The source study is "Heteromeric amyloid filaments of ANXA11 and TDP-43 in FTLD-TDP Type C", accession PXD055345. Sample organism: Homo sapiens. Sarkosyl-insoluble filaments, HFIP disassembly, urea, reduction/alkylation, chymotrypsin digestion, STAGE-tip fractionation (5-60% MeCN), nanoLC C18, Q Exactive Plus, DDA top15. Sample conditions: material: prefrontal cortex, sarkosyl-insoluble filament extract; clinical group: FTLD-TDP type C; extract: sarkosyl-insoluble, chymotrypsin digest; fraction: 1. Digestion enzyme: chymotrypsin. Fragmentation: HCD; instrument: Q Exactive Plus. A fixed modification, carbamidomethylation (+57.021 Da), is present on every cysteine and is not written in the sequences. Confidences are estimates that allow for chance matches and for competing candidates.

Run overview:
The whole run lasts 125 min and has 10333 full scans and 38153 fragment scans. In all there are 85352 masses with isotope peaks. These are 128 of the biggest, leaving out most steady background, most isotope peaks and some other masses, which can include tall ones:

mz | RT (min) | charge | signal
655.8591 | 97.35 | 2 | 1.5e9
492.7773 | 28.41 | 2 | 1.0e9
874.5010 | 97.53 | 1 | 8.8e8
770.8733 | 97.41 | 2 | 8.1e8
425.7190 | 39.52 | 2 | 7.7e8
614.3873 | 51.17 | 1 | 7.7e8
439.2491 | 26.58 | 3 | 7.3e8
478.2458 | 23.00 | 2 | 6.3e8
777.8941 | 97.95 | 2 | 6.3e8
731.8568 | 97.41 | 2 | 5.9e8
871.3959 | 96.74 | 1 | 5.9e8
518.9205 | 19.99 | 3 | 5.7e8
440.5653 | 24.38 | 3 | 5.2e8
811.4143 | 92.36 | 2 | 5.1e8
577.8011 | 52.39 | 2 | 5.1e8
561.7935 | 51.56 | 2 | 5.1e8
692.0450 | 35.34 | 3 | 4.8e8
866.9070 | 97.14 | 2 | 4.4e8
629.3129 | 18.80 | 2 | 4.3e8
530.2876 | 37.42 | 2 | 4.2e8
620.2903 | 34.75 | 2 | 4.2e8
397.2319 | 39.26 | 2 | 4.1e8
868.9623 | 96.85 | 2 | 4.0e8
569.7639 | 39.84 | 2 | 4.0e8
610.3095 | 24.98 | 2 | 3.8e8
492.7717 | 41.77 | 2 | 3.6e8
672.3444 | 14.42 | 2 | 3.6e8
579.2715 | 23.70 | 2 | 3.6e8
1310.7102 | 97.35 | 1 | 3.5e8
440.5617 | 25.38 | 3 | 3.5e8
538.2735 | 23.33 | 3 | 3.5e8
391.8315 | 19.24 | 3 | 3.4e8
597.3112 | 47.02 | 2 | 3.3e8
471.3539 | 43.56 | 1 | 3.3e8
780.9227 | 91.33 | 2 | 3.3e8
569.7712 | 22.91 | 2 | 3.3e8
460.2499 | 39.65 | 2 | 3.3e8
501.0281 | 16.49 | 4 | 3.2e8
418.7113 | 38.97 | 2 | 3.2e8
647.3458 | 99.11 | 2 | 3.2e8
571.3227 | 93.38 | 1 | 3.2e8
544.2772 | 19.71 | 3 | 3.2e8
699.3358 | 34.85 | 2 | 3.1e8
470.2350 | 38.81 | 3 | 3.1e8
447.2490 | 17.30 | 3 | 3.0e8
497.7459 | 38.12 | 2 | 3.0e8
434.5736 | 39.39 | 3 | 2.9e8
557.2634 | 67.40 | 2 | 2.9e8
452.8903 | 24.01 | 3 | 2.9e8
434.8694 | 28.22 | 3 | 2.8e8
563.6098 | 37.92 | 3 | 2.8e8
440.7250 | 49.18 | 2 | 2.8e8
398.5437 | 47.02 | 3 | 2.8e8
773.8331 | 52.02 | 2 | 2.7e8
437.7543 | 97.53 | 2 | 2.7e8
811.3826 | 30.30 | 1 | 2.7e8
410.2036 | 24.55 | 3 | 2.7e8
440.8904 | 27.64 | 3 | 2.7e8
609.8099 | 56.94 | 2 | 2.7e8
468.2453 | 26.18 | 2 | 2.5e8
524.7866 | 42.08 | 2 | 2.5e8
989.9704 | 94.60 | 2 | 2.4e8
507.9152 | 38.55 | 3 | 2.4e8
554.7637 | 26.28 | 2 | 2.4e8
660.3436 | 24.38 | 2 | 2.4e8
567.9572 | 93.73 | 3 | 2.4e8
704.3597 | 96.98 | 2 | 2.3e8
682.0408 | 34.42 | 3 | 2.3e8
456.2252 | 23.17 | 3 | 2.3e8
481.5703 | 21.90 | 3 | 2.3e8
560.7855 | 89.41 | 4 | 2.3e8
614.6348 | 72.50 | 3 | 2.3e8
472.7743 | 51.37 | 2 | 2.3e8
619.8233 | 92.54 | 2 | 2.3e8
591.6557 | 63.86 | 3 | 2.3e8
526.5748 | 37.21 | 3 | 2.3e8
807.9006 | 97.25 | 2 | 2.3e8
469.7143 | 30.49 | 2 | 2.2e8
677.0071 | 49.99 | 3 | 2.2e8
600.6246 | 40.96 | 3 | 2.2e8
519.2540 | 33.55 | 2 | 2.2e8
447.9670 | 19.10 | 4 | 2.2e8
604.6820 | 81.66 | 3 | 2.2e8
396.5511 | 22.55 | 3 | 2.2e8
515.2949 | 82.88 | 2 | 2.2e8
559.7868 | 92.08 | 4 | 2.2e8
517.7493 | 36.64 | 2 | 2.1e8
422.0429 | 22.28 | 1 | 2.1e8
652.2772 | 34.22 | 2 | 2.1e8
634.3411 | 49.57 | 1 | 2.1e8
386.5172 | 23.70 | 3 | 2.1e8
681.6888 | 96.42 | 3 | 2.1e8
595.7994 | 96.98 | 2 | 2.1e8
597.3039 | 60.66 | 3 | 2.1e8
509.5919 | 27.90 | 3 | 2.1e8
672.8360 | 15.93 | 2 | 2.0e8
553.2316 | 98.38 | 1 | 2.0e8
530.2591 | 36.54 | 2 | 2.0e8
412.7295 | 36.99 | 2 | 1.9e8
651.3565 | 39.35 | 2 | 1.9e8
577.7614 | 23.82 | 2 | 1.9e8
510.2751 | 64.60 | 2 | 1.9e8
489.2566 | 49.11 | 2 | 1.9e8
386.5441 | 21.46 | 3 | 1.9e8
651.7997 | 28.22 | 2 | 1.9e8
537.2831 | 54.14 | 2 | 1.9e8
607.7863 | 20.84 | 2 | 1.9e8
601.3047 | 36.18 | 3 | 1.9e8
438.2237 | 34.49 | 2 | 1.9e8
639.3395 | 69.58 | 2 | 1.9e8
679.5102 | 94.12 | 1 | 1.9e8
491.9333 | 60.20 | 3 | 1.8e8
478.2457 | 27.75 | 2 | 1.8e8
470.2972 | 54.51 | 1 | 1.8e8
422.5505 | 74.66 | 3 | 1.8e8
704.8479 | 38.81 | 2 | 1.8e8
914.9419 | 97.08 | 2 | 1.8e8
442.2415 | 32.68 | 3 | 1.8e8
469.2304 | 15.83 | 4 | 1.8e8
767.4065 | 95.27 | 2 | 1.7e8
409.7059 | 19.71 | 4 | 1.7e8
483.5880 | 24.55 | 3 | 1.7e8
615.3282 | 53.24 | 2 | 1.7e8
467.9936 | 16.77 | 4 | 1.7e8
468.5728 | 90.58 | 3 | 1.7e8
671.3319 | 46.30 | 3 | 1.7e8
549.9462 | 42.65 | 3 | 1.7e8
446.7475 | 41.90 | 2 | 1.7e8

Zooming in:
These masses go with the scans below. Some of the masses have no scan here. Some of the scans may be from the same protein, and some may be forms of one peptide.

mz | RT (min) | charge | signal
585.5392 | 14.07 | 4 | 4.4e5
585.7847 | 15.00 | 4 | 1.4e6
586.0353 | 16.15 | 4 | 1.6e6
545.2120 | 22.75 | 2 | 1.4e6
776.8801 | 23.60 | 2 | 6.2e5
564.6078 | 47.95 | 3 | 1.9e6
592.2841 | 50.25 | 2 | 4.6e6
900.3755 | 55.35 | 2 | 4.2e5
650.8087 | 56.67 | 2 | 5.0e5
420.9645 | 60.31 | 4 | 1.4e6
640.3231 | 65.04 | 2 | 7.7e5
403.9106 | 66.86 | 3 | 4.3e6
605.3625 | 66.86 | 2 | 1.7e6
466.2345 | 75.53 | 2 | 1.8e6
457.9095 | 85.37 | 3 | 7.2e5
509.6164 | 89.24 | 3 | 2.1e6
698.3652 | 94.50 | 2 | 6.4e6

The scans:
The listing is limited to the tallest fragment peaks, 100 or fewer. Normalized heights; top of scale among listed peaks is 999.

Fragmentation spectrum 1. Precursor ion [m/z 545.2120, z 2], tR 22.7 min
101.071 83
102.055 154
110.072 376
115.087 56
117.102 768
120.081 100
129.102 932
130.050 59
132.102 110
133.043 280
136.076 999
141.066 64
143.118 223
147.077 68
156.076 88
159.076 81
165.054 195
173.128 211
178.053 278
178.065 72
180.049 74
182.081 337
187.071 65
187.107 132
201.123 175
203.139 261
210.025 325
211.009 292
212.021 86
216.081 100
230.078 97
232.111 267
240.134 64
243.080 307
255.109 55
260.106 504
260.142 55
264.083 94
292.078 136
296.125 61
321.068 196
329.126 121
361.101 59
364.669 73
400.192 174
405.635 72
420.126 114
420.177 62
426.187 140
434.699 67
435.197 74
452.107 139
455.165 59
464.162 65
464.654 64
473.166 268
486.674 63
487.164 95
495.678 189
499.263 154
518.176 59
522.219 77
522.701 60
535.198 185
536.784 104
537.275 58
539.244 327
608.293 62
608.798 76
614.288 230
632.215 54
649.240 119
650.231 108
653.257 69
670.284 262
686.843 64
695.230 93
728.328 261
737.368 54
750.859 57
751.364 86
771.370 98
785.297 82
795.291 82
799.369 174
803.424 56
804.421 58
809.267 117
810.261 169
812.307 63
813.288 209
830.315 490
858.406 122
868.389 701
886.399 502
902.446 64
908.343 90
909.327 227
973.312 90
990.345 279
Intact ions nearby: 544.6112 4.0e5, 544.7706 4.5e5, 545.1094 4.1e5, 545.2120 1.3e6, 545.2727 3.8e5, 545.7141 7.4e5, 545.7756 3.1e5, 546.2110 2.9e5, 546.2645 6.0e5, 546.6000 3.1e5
Peptide candidates: {"VCCMKDNY": "99%"}
Assignments: 136.076 is imm Y, 260.106 is b2, 830.315 is y6, 182.081 is y1, 539.244 is y4, 133.043 is imm C(cam), 990.345 is y7, 232.111 is a2, 670.284 is y5, 813.288 is y6-NH3, 495.678 is y7++, 535.198 is int(CMKD), 452.107 is int(CCM), 487.164 is y7-NH3++, 973.312 is y7-NH3, 908.343 is b7, 522.219 is y4-NH3, 653.257 is y5-NH3, 812.307 is y6-H2O, 486.674 is y7-H2O++, 296.125 is y2

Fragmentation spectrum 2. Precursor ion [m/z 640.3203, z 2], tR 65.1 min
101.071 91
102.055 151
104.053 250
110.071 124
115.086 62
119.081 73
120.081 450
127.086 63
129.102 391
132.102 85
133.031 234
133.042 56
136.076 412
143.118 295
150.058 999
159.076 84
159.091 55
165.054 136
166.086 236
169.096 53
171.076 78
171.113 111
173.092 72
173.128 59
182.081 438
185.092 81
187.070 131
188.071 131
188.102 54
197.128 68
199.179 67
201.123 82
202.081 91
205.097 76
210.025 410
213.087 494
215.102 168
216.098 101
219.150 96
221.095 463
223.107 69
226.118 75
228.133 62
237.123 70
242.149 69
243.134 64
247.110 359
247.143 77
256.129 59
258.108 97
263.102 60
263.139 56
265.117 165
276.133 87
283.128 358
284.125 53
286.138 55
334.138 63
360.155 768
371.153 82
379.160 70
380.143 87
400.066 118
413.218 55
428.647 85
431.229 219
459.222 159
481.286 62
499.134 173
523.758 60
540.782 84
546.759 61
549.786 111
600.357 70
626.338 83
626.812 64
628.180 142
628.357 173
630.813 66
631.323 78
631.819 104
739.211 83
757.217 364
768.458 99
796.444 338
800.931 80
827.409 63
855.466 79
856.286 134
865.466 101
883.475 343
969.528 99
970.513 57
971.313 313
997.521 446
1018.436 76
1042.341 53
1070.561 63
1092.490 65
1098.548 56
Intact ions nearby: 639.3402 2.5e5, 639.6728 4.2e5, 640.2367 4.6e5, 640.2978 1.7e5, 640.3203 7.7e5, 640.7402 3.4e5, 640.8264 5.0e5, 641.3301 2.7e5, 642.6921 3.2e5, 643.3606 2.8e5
Peptide candidates: {"GLGPRFPASNTY": "90%"}
Assignments: 120.081 is imm F, 997.521 is b10, 182.081 is y1, 136.076 is imm Y, 283.128 is y2, 883.475 is b9, 796.444 is b8, 143.118 is a2, 628.357 is b6, 265.117 is y2-H2O, 171.113 is b2, 549.786 is b11++, 865.466 is b9-H2O, 969.528 is a10, 380.143 is y3-NH3, 540.782 is b11-H2O++, 631.323 is precursor-H2O++, 600.357 is a6, 379.160 is y3-H2O, 481.286 is b5, 228.133 is b3, 546.759 is y10-NH3++, 256.129 is int(PAS)

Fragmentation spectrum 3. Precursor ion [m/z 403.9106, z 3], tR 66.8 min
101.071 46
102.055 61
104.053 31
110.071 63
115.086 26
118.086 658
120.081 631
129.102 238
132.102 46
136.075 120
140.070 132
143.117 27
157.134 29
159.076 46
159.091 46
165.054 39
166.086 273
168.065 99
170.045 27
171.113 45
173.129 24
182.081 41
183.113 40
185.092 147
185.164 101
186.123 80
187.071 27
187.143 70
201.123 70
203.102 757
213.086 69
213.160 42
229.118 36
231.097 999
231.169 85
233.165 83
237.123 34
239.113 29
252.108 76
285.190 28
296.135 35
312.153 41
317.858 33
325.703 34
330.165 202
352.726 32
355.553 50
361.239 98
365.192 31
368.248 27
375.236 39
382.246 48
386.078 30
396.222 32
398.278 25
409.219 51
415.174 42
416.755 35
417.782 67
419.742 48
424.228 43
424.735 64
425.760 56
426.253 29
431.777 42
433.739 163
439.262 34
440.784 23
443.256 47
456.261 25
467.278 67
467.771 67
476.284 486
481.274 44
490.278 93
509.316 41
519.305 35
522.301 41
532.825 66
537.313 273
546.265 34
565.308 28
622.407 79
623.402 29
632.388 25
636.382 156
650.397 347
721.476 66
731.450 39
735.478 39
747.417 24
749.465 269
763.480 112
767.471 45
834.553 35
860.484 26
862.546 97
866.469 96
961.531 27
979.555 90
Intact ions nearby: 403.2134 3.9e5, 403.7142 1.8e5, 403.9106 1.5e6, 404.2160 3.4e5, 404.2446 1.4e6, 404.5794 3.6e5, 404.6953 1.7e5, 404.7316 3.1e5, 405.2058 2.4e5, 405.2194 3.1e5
Peptide candidates: {"TEVLKTHGLLV": "99%"}
Assignments: 231.097 is b2, 203.102 is a2, 118.086 is y1, 749.465 is y7-H2O, 330.165 is b3, 433.739 is b8++, 862.546 is y8-H2O, 866.469 is b8, 490.278 is b9++, 979.555 is b9, 231.169 is y2, 201.123 is int(EV-CO), 213.086 is b2-H2O, 424.735 is b8-H2O++, 110.071 is imm H, 102.055 is imm E, 409.219 is int(THGL), 767.471 is y7, 171.113 is int(GL), 481.274 is b9-H2O++, 424.228 is int(KTHG), 213.160 is y2-H2O, 431.777 is y8-H2O++, 312.153 is b3-H2O, 375.236 is y7-H2O++, 229.118 is int(EV), 296.135 is int(THG), 396.222 is b7-H2O++, 239.113 is int(TH), 961.531 is b9-H2O, 143.117 is int(GL-CO), 440.784 is y8++

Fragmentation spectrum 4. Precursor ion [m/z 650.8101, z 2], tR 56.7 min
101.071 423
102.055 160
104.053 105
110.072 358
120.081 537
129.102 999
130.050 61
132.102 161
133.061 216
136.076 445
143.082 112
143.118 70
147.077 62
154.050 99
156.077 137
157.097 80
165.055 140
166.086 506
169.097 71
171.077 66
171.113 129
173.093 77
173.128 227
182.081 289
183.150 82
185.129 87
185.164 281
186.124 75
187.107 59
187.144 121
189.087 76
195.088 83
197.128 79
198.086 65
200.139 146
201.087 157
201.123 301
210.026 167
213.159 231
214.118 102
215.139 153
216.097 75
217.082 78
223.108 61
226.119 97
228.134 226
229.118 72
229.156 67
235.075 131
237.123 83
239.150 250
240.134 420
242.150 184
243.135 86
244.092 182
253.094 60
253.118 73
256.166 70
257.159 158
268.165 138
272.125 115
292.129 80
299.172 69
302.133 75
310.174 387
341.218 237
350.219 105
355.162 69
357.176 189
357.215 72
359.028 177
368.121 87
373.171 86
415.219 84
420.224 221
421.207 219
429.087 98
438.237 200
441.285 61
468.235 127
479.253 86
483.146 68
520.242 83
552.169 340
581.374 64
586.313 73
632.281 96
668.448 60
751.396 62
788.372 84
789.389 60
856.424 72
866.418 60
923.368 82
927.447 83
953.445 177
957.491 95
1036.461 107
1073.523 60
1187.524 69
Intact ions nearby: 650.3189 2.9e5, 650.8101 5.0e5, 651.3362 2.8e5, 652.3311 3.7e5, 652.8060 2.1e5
Peptide candidates: {"ISM[Oxidation]SDSDKVGVF": "99%"}
Assignments: 120.081 is imm F, 166.086 is y1, 201.123 is b2, 173.128 is a2, 1036.461 is b10, 104.053 is imm M, 1187.524 is y11, 751.396 is y7, 866.418 is y8

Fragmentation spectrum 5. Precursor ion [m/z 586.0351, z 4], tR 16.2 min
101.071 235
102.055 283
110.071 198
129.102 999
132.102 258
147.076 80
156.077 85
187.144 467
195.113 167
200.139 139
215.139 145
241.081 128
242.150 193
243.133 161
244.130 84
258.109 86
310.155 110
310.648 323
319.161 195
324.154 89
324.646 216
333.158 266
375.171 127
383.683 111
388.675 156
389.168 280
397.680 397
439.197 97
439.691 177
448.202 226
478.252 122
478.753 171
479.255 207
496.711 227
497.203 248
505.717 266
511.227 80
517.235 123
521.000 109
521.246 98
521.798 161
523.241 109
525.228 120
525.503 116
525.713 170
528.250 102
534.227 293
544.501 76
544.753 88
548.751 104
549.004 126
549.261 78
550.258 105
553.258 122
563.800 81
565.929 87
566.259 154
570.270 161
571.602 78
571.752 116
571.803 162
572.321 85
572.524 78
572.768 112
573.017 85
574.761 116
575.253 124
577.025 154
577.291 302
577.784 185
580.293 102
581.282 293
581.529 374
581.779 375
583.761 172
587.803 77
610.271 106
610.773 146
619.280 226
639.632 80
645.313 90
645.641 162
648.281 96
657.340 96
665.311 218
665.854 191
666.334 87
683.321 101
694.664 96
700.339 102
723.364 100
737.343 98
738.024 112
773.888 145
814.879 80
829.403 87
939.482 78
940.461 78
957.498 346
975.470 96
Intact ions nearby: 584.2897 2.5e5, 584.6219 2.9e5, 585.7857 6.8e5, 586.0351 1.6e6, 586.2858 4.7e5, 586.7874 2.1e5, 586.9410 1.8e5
Peptide candidates: {"QNREHETN[Deamidated]GVAKSDQKQEQL picked at isotope +1": "90%"}
Assignments: 397.680 is b6++, 581.779 is precursor-NH3++++ 13C, 581.529 is precursor-NH3++++, 534.227 is b9++, 581.282 is precursor-H2O++++, 102.055 is imm E, 389.168 is b6-NH3++, 333.158 is b5++, 505.717 is b8++, 132.102 is y1, 497.203 is b8-NH3++, 101.071 is a1, 496.711 is b8-H2O++, 619.280 is b11++, 448.202 is b7++, 665.311 is b5, 324.646 is b5-NH3++, 110.071 is imm H, 242.150 is y2-H2O, 665.854 is y12++, 439.691 is b7-NH3++, 583.761 is b10++, 525.713 is b9-NH3++, 243.133 is y2-NH3, 388.675 is b6-H2O++, 566.259 is b15+++ 13C, 610.773 is b11-NH3++, 773.888 is y14++, 200.139 is int(AK), 575.253 is b10-NH3++, 525.228 is b9-H2O++, 574.761 is b10-H2O++, 738.024 is y19+++, 523.241 is b14+++, 610.271 is b11-H2O++, 528.250 is b4, 683.321 is b12++, 723.364 is y13++, 439.197 is b7-H2O++, 975.470 is y8, 657.340 is y12-NH3++, 648.281 is b5-NH3, 324.154 is b5-H2O++, 829.403 is y15-H2O++, 565.929 is b15+++, 258.109 is int(QE), 511.227 is b4-NH3, 587.803 is y10++

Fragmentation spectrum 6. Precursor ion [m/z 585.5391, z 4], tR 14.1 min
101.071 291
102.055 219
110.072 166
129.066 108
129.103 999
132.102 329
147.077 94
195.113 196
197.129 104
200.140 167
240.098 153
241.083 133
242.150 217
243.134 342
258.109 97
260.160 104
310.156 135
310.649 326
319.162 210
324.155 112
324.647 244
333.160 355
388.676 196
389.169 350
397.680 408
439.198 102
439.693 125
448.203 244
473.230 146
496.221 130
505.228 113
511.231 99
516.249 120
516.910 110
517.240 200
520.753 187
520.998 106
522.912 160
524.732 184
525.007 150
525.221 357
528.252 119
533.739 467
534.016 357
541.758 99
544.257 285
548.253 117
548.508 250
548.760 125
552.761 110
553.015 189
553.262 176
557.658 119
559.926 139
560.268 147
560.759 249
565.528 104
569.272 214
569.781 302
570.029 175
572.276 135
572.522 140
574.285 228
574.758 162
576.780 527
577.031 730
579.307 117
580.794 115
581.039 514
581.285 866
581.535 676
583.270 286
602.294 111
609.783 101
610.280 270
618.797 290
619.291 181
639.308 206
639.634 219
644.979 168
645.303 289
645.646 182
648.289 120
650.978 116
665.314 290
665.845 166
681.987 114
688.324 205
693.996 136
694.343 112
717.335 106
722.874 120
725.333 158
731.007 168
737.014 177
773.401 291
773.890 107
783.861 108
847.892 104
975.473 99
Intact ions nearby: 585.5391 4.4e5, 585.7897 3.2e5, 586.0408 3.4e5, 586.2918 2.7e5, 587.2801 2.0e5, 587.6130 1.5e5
Peptide candidates: {"QNREHETNGVAKSDQKQEQL": "99%"}
Assignments: 581.285 is precursor-NH3++++, 581.535 is precursor-NH3++++ 13C, 581.039 is precursor-H2O++++, 533.739 is b9++, 397.680 is b6++, 525.221 is b9-NH3++, 333.160 is b5++, 389.169 is b6-NH3++, 243.134 is y2-NH3, 132.102 is y1, 101.071 is a1, 773.401 is y6, 618.797 is b11++, 665.314 is b5, 583.270 is b10++, 610.280 is b11-NH3++, 448.203 is b7++, 324.647 is b5-NH3++, 102.055 is imm E, 242.150 is y2-H2O, 388.676 is b6-H2O++, 524.732 is b9-H2O++, 200.140 is int(AK), 110.072 is imm H, 665.845 is y12++, 574.758 is b10-NH3++, 522.912 is b14+++, 240.098 is int(QE-H2O), 693.996 is b18+++, 496.221 is b8-H2O++, 439.693 is b7-NH3++, 648.289 is b5-NH3, 722.874 is y13++, 528.252 is b4, 650.978 is b17+++, 505.228 is b8++, 324.155 is b5-H2O++, 783.861 is b14++, 717.335 is b13-H2O++, 847.892 is b15++, 260.160 is y2, 439.198 is b7-H2O++, 609.783 is b11-H2O++, 511.231 is b4-NH3, 975.473 is y8, 258.109 is int(QE)

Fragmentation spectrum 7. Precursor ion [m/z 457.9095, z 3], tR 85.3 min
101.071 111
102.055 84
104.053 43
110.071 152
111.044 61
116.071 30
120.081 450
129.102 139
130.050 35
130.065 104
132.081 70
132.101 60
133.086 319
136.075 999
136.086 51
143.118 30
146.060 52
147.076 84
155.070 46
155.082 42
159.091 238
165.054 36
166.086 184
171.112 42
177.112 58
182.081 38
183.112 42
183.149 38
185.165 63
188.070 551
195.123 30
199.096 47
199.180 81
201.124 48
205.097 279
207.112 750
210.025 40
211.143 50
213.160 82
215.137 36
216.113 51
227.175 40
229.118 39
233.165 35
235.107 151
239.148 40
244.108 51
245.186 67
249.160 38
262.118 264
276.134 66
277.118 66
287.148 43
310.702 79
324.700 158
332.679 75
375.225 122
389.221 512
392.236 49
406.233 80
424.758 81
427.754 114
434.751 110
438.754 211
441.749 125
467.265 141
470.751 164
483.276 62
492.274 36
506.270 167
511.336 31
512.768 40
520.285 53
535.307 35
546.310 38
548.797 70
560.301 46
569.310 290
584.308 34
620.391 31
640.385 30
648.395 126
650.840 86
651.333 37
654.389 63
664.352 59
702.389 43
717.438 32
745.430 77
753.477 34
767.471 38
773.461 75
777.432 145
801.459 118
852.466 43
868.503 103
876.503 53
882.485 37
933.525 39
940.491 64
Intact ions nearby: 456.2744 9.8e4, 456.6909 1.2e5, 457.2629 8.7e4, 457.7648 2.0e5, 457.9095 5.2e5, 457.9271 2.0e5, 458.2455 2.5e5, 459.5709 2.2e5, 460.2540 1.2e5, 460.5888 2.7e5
Peptide candidates: {"AYLGRLAHEVGW": "99%"}
Assignments: 136.075 is imm Y, 207.112 is a2, 569.310 is y10++, 205.097 is y1, 262.118 is y2, 159.091 is imm W, 506.270 is b9++, 110.071 is imm H, 235.107 is b2, 441.749 is b8++, 650.840 is y11++, 102.055 is imm E, 745.430 is b7, 244.108 is y2-H2O, 560.301 is y10-H2O++, 512.768 is y9++, 882.485 is b8, 717.438 is a7

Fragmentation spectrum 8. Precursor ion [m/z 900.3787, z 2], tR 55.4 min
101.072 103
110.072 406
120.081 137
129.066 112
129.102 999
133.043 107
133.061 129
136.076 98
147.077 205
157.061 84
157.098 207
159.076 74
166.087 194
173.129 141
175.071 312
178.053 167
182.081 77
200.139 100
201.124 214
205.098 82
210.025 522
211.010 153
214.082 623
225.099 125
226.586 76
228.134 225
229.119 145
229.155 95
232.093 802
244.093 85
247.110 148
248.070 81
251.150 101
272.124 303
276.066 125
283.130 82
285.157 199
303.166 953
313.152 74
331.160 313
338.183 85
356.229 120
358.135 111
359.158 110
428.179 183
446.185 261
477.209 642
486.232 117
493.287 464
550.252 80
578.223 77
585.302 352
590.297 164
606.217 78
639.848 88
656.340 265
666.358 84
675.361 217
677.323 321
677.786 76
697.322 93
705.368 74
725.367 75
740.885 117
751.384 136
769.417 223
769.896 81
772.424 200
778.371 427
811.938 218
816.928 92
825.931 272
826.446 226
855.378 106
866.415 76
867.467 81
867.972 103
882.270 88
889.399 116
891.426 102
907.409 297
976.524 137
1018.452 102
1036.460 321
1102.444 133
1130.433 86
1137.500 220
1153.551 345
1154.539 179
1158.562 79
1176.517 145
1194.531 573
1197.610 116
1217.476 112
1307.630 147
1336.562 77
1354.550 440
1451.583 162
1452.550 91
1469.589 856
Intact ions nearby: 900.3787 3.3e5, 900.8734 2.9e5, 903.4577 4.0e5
Peptide candidates: {"SSGVDCGTEETSLHSSF": "90%"}
Assignments: 129.102 is int(GV-CO), 303.166 is a4, 1469.589 is y13, 232.093 is b3, 477.209 is y4, 214.082 is b3-H2O, 1194.531 is y11, 1354.550 is y12, 778.371 is y7, 110.072 is imm H, 677.323 is y6, 1036.460 is y9, 331.160 is b4, 175.071 is b2, 272.124 is int(GVD), 907.409 is y8, 446.185 is b5, 1137.500 is y10, 201.124 is int(SL), 157.098 is int(GV), 147.077 is a2, 166.087 is y1, 428.179 is b5-H2O, 590.297 is y5, 1451.583 is y13-H2O, 1176.517 is y11-H2O, 173.129 is int(SL-CO), 120.081 is imm F, 225.099 is int(HS), 276.066 is int(DC), 889.399 is y8-H2O, 359.158 is int(SGVD), 133.043 is imm C(cam), 1018.452 is y9-H2O, 251.150 is int(LH), 338.183 is int(SLH), 157.061 is b2-H2O, 248.070 is int(DC-CO), 606.217 is b6, 578.223 is a6, 1336.562 is y12-H2O, 677.786 is y12++, 159.076 is int(GT), 313.152 is b4-H2O

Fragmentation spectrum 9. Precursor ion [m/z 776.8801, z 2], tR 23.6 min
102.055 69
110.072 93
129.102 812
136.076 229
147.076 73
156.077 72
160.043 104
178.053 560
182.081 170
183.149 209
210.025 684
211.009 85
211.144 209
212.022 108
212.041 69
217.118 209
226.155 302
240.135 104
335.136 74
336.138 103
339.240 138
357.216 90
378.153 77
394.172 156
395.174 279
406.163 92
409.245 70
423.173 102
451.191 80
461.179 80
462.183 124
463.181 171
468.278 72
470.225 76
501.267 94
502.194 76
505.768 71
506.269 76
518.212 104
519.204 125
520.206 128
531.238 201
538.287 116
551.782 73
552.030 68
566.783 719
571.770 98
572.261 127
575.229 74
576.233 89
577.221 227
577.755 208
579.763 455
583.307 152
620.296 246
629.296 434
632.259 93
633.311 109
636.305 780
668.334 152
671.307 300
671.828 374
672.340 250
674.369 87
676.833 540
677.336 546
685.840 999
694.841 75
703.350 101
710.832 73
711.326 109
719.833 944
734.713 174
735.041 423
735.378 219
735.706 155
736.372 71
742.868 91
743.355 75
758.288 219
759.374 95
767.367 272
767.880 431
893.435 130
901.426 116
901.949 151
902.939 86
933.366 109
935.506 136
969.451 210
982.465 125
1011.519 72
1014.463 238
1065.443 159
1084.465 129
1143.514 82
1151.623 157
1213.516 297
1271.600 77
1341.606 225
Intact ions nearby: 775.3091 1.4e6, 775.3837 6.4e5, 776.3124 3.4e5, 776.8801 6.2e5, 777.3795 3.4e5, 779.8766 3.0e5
Peptide candidates: {"LPKEDCRDEKVY picked at isotope +1": "99%"}
Assignments: 685.840 is b11++, 719.833 is y11++, 636.305 is b10++, 677.336 is b11-NH3++, 676.833 is b11-H2O++, 671.307 is y10++, 1213.516 is y9, 767.367 is precursor-H2O++, 1014.463 is b8, 136.076 is imm Y, 1341.606 is y10, 969.451 is y7, 183.149 is a2, 211.144 is b2, 182.081 is y1, 583.307 is b5, 339.240 is b3, 1084.465 is y8, 572.261 is b9++, 538.287 is y4, 711.326 is y11-NH3++, 357.216 is int(EKV), 1143.514 is b9, 1271.600 is b10, 470.225 is int(PKED), 710.832 is y11-H2O++, 468.278 is b4, 409.245 is y3, 102.055 is imm E

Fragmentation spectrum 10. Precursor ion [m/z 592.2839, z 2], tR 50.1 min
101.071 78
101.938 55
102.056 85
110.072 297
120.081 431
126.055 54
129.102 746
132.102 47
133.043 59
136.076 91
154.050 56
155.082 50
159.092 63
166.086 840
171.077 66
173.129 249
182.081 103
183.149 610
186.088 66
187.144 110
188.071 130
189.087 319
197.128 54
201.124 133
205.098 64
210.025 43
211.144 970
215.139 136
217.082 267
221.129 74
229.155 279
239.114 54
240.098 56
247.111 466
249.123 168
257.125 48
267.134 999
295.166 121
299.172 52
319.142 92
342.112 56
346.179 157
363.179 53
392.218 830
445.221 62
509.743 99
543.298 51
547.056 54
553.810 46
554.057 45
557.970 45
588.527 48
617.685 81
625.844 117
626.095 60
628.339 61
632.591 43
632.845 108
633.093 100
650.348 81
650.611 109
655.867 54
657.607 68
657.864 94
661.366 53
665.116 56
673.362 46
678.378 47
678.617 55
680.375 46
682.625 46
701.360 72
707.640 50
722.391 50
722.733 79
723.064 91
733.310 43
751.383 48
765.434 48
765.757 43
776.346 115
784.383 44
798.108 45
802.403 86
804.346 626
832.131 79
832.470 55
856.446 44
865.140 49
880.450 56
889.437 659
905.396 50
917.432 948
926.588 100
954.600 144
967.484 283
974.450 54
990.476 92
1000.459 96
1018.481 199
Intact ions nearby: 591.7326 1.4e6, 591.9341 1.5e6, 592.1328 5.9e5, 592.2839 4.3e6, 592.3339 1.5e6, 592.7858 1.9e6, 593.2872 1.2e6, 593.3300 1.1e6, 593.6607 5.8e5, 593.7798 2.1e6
Peptide candidates: {"SESSREGAITF": "99%"}
Assignments: 267.134 is y2, 917.432 is b9, 166.086 is y1, 889.437 is a9, 804.346 is b8, 120.081 is imm F, 189.087 is a2, 967.484 is y9, 217.082 is b2, 1018.481 is b10, 249.123 is y2-H2O, 509.743 is b10++, 102.056 is imm E, 880.450 is y8, 733.310 is b7

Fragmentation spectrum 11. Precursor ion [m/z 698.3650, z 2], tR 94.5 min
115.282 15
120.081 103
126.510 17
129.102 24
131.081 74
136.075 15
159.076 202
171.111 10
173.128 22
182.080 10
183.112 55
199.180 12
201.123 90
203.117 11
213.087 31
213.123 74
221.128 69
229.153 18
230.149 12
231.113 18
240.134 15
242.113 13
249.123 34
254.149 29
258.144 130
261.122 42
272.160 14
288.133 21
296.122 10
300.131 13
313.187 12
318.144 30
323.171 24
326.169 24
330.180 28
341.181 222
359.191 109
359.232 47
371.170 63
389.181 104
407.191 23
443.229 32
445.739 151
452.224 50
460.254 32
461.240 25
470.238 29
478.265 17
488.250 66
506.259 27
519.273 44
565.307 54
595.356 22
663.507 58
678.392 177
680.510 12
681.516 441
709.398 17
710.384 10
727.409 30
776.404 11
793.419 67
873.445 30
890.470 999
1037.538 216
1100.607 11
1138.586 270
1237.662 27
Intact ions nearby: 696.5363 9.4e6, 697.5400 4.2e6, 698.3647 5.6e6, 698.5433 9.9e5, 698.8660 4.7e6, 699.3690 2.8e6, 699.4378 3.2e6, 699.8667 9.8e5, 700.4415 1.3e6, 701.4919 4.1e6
Peptide candidates: {"SAVTFPDIIRNY": "99%"}
Assignments: 890.470 is y7, 1138.586 is y9, 341.181 is b4-H2O, 1037.538 is y8, 159.076 is b2, 678.392 is y5, 445.739 is y7++, 258.144 is b3, 359.191 is b4, 120.081 is imm F, 201.123 is int(VT), 131.081 is a2, 221.128 is int(TF-CO), 793.419 is y6, 488.250 is b5-H2O, 183.112 is int(VT-H2O), 565.307 is y4, 452.224 is y3, 519.273 is y8++, 249.123 is int(TF), 213.087 is int(PD), 873.445 is y7-NH3, 254.149 is int(AVT-H2O), 1237.662 is y10, 506.259 is b5, 326.169 is int(PDI), 595.356 is int(PDIIR), 173.128 is int(VT-CO), 231.113 is int(TF-H2O), 478.265 is a5, 709.398 is int(PDIIRN), 136.075 is imm Y, 240.134 is b3-H2O, 272.160 is int(AVT), 230.149 is a3, 1100.607 is b10, 182.080 is y1, 171.111 is int(AV), 296.122 is y2

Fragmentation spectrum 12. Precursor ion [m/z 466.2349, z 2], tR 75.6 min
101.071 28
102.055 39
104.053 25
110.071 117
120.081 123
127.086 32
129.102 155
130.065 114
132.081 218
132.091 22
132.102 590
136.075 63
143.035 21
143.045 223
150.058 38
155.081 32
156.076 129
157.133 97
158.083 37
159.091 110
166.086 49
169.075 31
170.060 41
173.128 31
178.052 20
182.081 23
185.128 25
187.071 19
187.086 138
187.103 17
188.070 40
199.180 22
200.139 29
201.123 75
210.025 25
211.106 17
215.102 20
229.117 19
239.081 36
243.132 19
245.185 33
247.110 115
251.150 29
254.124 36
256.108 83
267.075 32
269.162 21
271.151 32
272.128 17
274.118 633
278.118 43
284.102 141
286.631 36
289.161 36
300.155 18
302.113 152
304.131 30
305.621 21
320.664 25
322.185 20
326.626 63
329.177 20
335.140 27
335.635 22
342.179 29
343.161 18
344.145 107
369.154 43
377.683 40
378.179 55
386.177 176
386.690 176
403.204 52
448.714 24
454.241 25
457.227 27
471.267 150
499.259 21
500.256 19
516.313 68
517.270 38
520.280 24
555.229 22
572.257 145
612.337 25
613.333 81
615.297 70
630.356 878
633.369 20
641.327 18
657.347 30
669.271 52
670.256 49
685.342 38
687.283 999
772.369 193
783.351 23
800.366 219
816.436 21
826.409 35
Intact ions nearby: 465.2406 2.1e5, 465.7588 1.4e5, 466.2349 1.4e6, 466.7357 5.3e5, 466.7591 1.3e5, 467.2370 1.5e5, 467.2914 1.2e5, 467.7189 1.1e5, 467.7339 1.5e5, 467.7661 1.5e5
Peptide candidates: {"DWNRDIL": "99%"}
Assignments: 687.283 is b5, 630.356 is y5, 274.118 is a2, 132.102 is y1, 800.366 is b6, 772.369 is a6, 386.177 is int(NRD), 302.113 is b2, 572.257 is b4, 284.102 is b2-H2O, 159.091 is imm W, 344.145 is b5++, 613.333 is y5-NH3, 201.123 is int(DI-CO), 516.313 is y4, 669.271 is b5-H2O, 670.256 is b5-NH3, 278.118 is b4-NH3++, 286.631 is b4++, 245.185 is y2, 271.151 is int(NR), 457.227 is precursor-H2O++, 335.140 is b5-H2O++, 555.229 is b4-NH3, 335.635 is b5-NH3++, 816.436 is y6, 499.259 is int(NRDI), 229.117 is int(DI)

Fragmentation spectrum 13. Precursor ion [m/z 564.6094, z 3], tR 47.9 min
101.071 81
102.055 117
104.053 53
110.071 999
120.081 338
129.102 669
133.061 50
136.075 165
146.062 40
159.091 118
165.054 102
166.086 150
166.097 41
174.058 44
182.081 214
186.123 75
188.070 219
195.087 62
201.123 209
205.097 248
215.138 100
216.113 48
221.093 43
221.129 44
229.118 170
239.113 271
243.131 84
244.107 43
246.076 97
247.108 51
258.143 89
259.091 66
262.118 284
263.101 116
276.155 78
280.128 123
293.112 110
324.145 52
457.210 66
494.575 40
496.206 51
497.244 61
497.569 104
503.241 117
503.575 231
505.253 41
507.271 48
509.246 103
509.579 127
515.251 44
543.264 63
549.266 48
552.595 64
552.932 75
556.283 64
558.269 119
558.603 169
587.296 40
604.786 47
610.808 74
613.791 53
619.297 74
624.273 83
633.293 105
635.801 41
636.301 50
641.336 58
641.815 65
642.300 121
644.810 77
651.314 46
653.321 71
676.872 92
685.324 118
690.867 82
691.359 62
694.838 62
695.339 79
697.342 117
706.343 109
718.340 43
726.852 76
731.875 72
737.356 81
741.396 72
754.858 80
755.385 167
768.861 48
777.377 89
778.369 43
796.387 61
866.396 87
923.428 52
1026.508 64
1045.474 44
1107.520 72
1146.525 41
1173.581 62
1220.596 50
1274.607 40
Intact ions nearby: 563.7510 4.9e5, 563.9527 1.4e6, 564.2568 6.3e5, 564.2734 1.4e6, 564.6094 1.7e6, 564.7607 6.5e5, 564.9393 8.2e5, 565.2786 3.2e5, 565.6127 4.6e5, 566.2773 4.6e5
Peptide candidates: {"HTFPRLAGECGGKNF picked at isotope +1": "99%"}
Assignments: 110.071 is imm H, 120.081 is imm F, 262.118 is y2-H2O, 239.113 is b2, 558.603 is precursor-NH3+++, 166.086 is y1, 280.128 is y2, 642.300 is b12++, 558.269 is precursor-H2O+++, 697.342 is b13-H2O++, 102.055 is imm E, 263.101 is y2-NH3, 706.343 is b13++, 633.293 is b12-H2O++, 777.377 is y14++, 754.858 is b14-NH3++, 644.810 is y12-NH3++, 726.852 is y13++, 653.321 is y12++, 613.791 is b11++, 768.861 is y14-NH3++, 604.786 is y11++, 718.340 is y13-NH3++

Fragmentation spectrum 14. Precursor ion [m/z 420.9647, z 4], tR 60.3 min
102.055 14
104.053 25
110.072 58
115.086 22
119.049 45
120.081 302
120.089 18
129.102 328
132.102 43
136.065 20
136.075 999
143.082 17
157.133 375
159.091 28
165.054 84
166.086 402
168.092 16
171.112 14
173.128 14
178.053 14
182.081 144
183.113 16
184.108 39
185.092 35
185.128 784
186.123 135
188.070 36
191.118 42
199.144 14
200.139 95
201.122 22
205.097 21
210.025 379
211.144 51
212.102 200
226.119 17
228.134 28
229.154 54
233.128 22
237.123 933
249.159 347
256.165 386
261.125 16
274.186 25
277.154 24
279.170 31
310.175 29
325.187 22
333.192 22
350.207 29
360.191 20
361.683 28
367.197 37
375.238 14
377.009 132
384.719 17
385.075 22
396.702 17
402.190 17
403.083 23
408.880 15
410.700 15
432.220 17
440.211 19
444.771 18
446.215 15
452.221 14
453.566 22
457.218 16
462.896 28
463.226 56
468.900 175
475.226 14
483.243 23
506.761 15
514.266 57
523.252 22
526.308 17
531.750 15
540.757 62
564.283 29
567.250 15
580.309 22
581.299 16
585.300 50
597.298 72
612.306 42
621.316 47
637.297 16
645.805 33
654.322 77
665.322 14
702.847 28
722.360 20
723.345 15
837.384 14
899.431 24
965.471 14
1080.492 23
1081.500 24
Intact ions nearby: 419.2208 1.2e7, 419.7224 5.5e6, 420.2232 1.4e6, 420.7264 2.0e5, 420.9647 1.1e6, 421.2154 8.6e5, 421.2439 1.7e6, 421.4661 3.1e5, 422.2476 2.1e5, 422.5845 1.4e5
Peptide candidates: {"LYPNIDKDHAFGKY": "99%"}
Assignments: 136.075 is imm Y, 249.159 is a2, 120.081 is imm F, 468.900 is y12+++, 182.081 is y1, 654.322 is y11++, 597.298 is y10++, 540.757 is y9++, 110.072 is imm H, 514.266 is y4, 585.300 is y5, 367.197 is y3, 645.805 is y11-NH3++, 310.175 is y2, 361.683 is y6++, 702.847 is y12++, 277.154 is b2, 483.243 is y8++, 325.187 is int(PNI), 333.192 is int(FGK), 523.252 is y13+++, 722.360 is y6, 440.211 is int(PNID), 531.750 is y9-H2O++, 837.384 is y7, 452.221 is int(KDHA)

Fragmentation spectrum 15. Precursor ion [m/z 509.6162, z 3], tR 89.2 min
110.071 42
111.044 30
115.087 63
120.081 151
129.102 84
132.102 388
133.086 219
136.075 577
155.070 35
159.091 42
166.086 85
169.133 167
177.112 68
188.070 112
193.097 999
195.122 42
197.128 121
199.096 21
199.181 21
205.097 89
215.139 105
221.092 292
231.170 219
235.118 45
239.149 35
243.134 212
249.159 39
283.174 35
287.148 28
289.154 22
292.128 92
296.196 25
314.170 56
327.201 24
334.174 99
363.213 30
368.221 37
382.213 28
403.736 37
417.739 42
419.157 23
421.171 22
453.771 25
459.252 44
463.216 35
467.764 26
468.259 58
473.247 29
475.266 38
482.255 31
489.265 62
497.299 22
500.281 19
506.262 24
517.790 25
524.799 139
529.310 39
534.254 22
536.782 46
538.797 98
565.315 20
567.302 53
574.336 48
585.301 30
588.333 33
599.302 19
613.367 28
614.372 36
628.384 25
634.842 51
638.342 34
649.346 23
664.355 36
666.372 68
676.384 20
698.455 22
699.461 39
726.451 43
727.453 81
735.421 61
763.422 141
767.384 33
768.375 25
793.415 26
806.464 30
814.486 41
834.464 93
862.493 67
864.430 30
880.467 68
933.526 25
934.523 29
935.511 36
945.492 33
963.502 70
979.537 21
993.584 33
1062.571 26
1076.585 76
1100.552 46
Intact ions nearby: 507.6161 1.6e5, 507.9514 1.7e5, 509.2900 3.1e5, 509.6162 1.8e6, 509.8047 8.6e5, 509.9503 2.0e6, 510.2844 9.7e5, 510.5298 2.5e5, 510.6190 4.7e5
Peptide candidates: {"GYIEAPHKGFPVVL": "99%"}
Assignments: 193.097 is a2, 136.075 is imm Y, 132.102 is y1, 221.092 is b2, 231.170 is y2, 243.134 is int(IE), 169.133 is int(PV-CO), 120.081 is imm F, 197.128 is int(PV), 215.139 is int(IE-CO), 334.174 is b3, 205.097 is int(GF), 735.421 is y13++, 314.170 is int(IEA), 567.302 is int(PHKGF), 1100.552 is b10, 235.118 is int(PH), 110.071 is imm H, 664.355 is int(PHKGFP), 463.216 is b4, 588.333 is y11-H2O++, 993.584 is y9, 363.213 is int(PHK), 296.196 is int(PVV), 768.375 is b7, 506.262 is a5, 534.254 is b5, 497.299 is y9++, 599.302 is b11++

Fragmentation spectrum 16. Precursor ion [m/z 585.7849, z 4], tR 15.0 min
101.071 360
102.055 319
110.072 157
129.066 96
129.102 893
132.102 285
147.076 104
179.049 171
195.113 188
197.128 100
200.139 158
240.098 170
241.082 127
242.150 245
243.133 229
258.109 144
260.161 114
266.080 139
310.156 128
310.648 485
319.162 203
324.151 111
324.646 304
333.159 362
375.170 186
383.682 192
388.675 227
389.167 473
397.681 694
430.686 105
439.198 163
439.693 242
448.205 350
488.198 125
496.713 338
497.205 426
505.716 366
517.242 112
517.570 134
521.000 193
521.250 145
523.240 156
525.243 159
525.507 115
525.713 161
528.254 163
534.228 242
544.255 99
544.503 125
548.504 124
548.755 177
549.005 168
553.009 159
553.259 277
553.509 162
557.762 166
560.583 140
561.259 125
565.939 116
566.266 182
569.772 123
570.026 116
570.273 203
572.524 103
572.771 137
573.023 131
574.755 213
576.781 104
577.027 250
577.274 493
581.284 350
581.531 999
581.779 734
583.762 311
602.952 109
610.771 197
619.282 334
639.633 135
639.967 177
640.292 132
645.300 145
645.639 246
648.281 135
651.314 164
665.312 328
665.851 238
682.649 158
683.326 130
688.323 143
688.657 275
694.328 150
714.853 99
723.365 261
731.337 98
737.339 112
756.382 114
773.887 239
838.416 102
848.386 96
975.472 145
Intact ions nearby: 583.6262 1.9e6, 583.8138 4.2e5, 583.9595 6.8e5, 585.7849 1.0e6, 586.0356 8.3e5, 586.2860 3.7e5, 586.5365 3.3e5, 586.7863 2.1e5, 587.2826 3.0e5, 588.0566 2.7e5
Compared with scan 6, this peptide measures about 0.98 Da heavier. Recurring here: that scan's b5, b5++, b6++, b7++, y1, y2, y8 and y12++. Moved by the same mass, divided by the ion's charge: scan 6's b8++ to 505.716, b9++ to 534.228, b10++ to 583.762, b11++ to 619.282, b14+++ to 523.240.
Peptide candidates: {"QNREHETN[Deamidated]GVAKSDQKQEQL": "99%"}
Assignments: 581.531 is precursor-NH3++++, 581.779 is precursor-NH3++++ 13C, 397.681 is b6++, 389.167 is b6-NH3++, 497.205 is b8-NH3++, 505.716 is b8++, 333.159 is b5++, 101.071 is a1, 448.205 is b7++, 581.284 is precursor-H2O++++, 496.713 is b8-H2O++, 619.282 is b11++, 665.312 is b5, 102.055 is imm E, 583.762 is b10++, 324.646 is b5-NH3++, 132.102 is y1, 723.365 is y13++, 242.150 is y2-H2O, 534.228 is b9++, 439.693 is b7-NH3++, 773.887 is y14++, 665.851 is y12++, 243.133 is y2-NH3, 388.675 is b6-H2O++, 574.755 is b10-H2O++, 610.771 is b11-NH3++, 240.098 is int(QE-H2O), 651.314 is b17+++, 528.254 is b4, 439.198 is b7-H2O++, 525.713 is b9-NH3++, 200.139 is int(AK), 110.072 is imm H, 523.240 is b14+++, 694.328 is b18+++, 975.472 is y8, 258.109 is int(QE), 648.281 is b5-NH3, 683.326 is b12++, 260.161 is y2, 756.382 is y6-NH3, 324.151 is b5-H2O++, 838.416 is y15++, 714.853 is y13-NH3++, 848.386 is b15++

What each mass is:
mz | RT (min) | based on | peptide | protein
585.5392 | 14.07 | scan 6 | QNREHETNGVAKSDQKQEQL | STAT1
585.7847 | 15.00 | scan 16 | QNREHETN[Deamidated]GVAKSDQKQEQL | STAT1
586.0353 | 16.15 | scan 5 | QNREHETN[Deamidated]GVAKSDQKQEQL picked at isotope +1 | STAT1
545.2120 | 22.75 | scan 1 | VCCMKDNY | PADI2
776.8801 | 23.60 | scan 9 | LPKEDCRDEKVY picked at isotope +1 | PADI2
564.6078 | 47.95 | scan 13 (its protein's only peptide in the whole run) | HTFPRLAGECGGKNF picked at isotope +1 | ALDH4A1 (rests on one peptide)
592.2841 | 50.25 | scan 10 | SESSREGAITF | STAT1
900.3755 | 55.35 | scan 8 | SSGVDCGTEETSLHSSF | SNPH
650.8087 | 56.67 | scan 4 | ISM[Oxidation]SDSDKVGVF | PADI2
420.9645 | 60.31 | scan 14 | LYPNIDKDHAFGKY | STAT1
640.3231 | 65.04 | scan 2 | GLGPRFPASNTY | SNPH
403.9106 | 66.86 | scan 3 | TEVLKTHGLLV | RPL13A
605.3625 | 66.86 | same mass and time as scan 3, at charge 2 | TEVLKTHGLLV | RPL13A
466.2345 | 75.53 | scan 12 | DWNRDIL | PADI2
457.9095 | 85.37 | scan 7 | AYLGRLAHEVGW | RPL13A
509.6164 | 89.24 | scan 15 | GYIEAPHKGFPVVL | PADI2
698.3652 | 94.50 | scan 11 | SAVTFPDIIRNY | STAT1

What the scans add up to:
- Scans 1, 4, 9, 12 and 15: 5 peptides of Protein-arginine deiminase type-2 (PADI2, Q9Y2J8). These scans cover residues 162-173, 204-215, 311-318, 356-369 and 549-555 of its 665 residues.
- Scans 2 and 8: 2 peptides of Syntaphilin (SNPH, O15079). These scans cover residues 265-293 of its 494 residues.
- Scans 3 and 7: 2 peptides of Large ribosomal subunit protein uL13 (RPL13A, P40429). These scans cover residues 136-147 and 193-203 of its 203 residues.
- Scans 5, 6, 10, 11, 14 and 16: 4 peptides of Signal transducer and activator of transcription 1-alpha/beta (STAT1, P42224). These scans cover residues 178-197, 604-614, 640-651 and 667-680 of its 750 residues.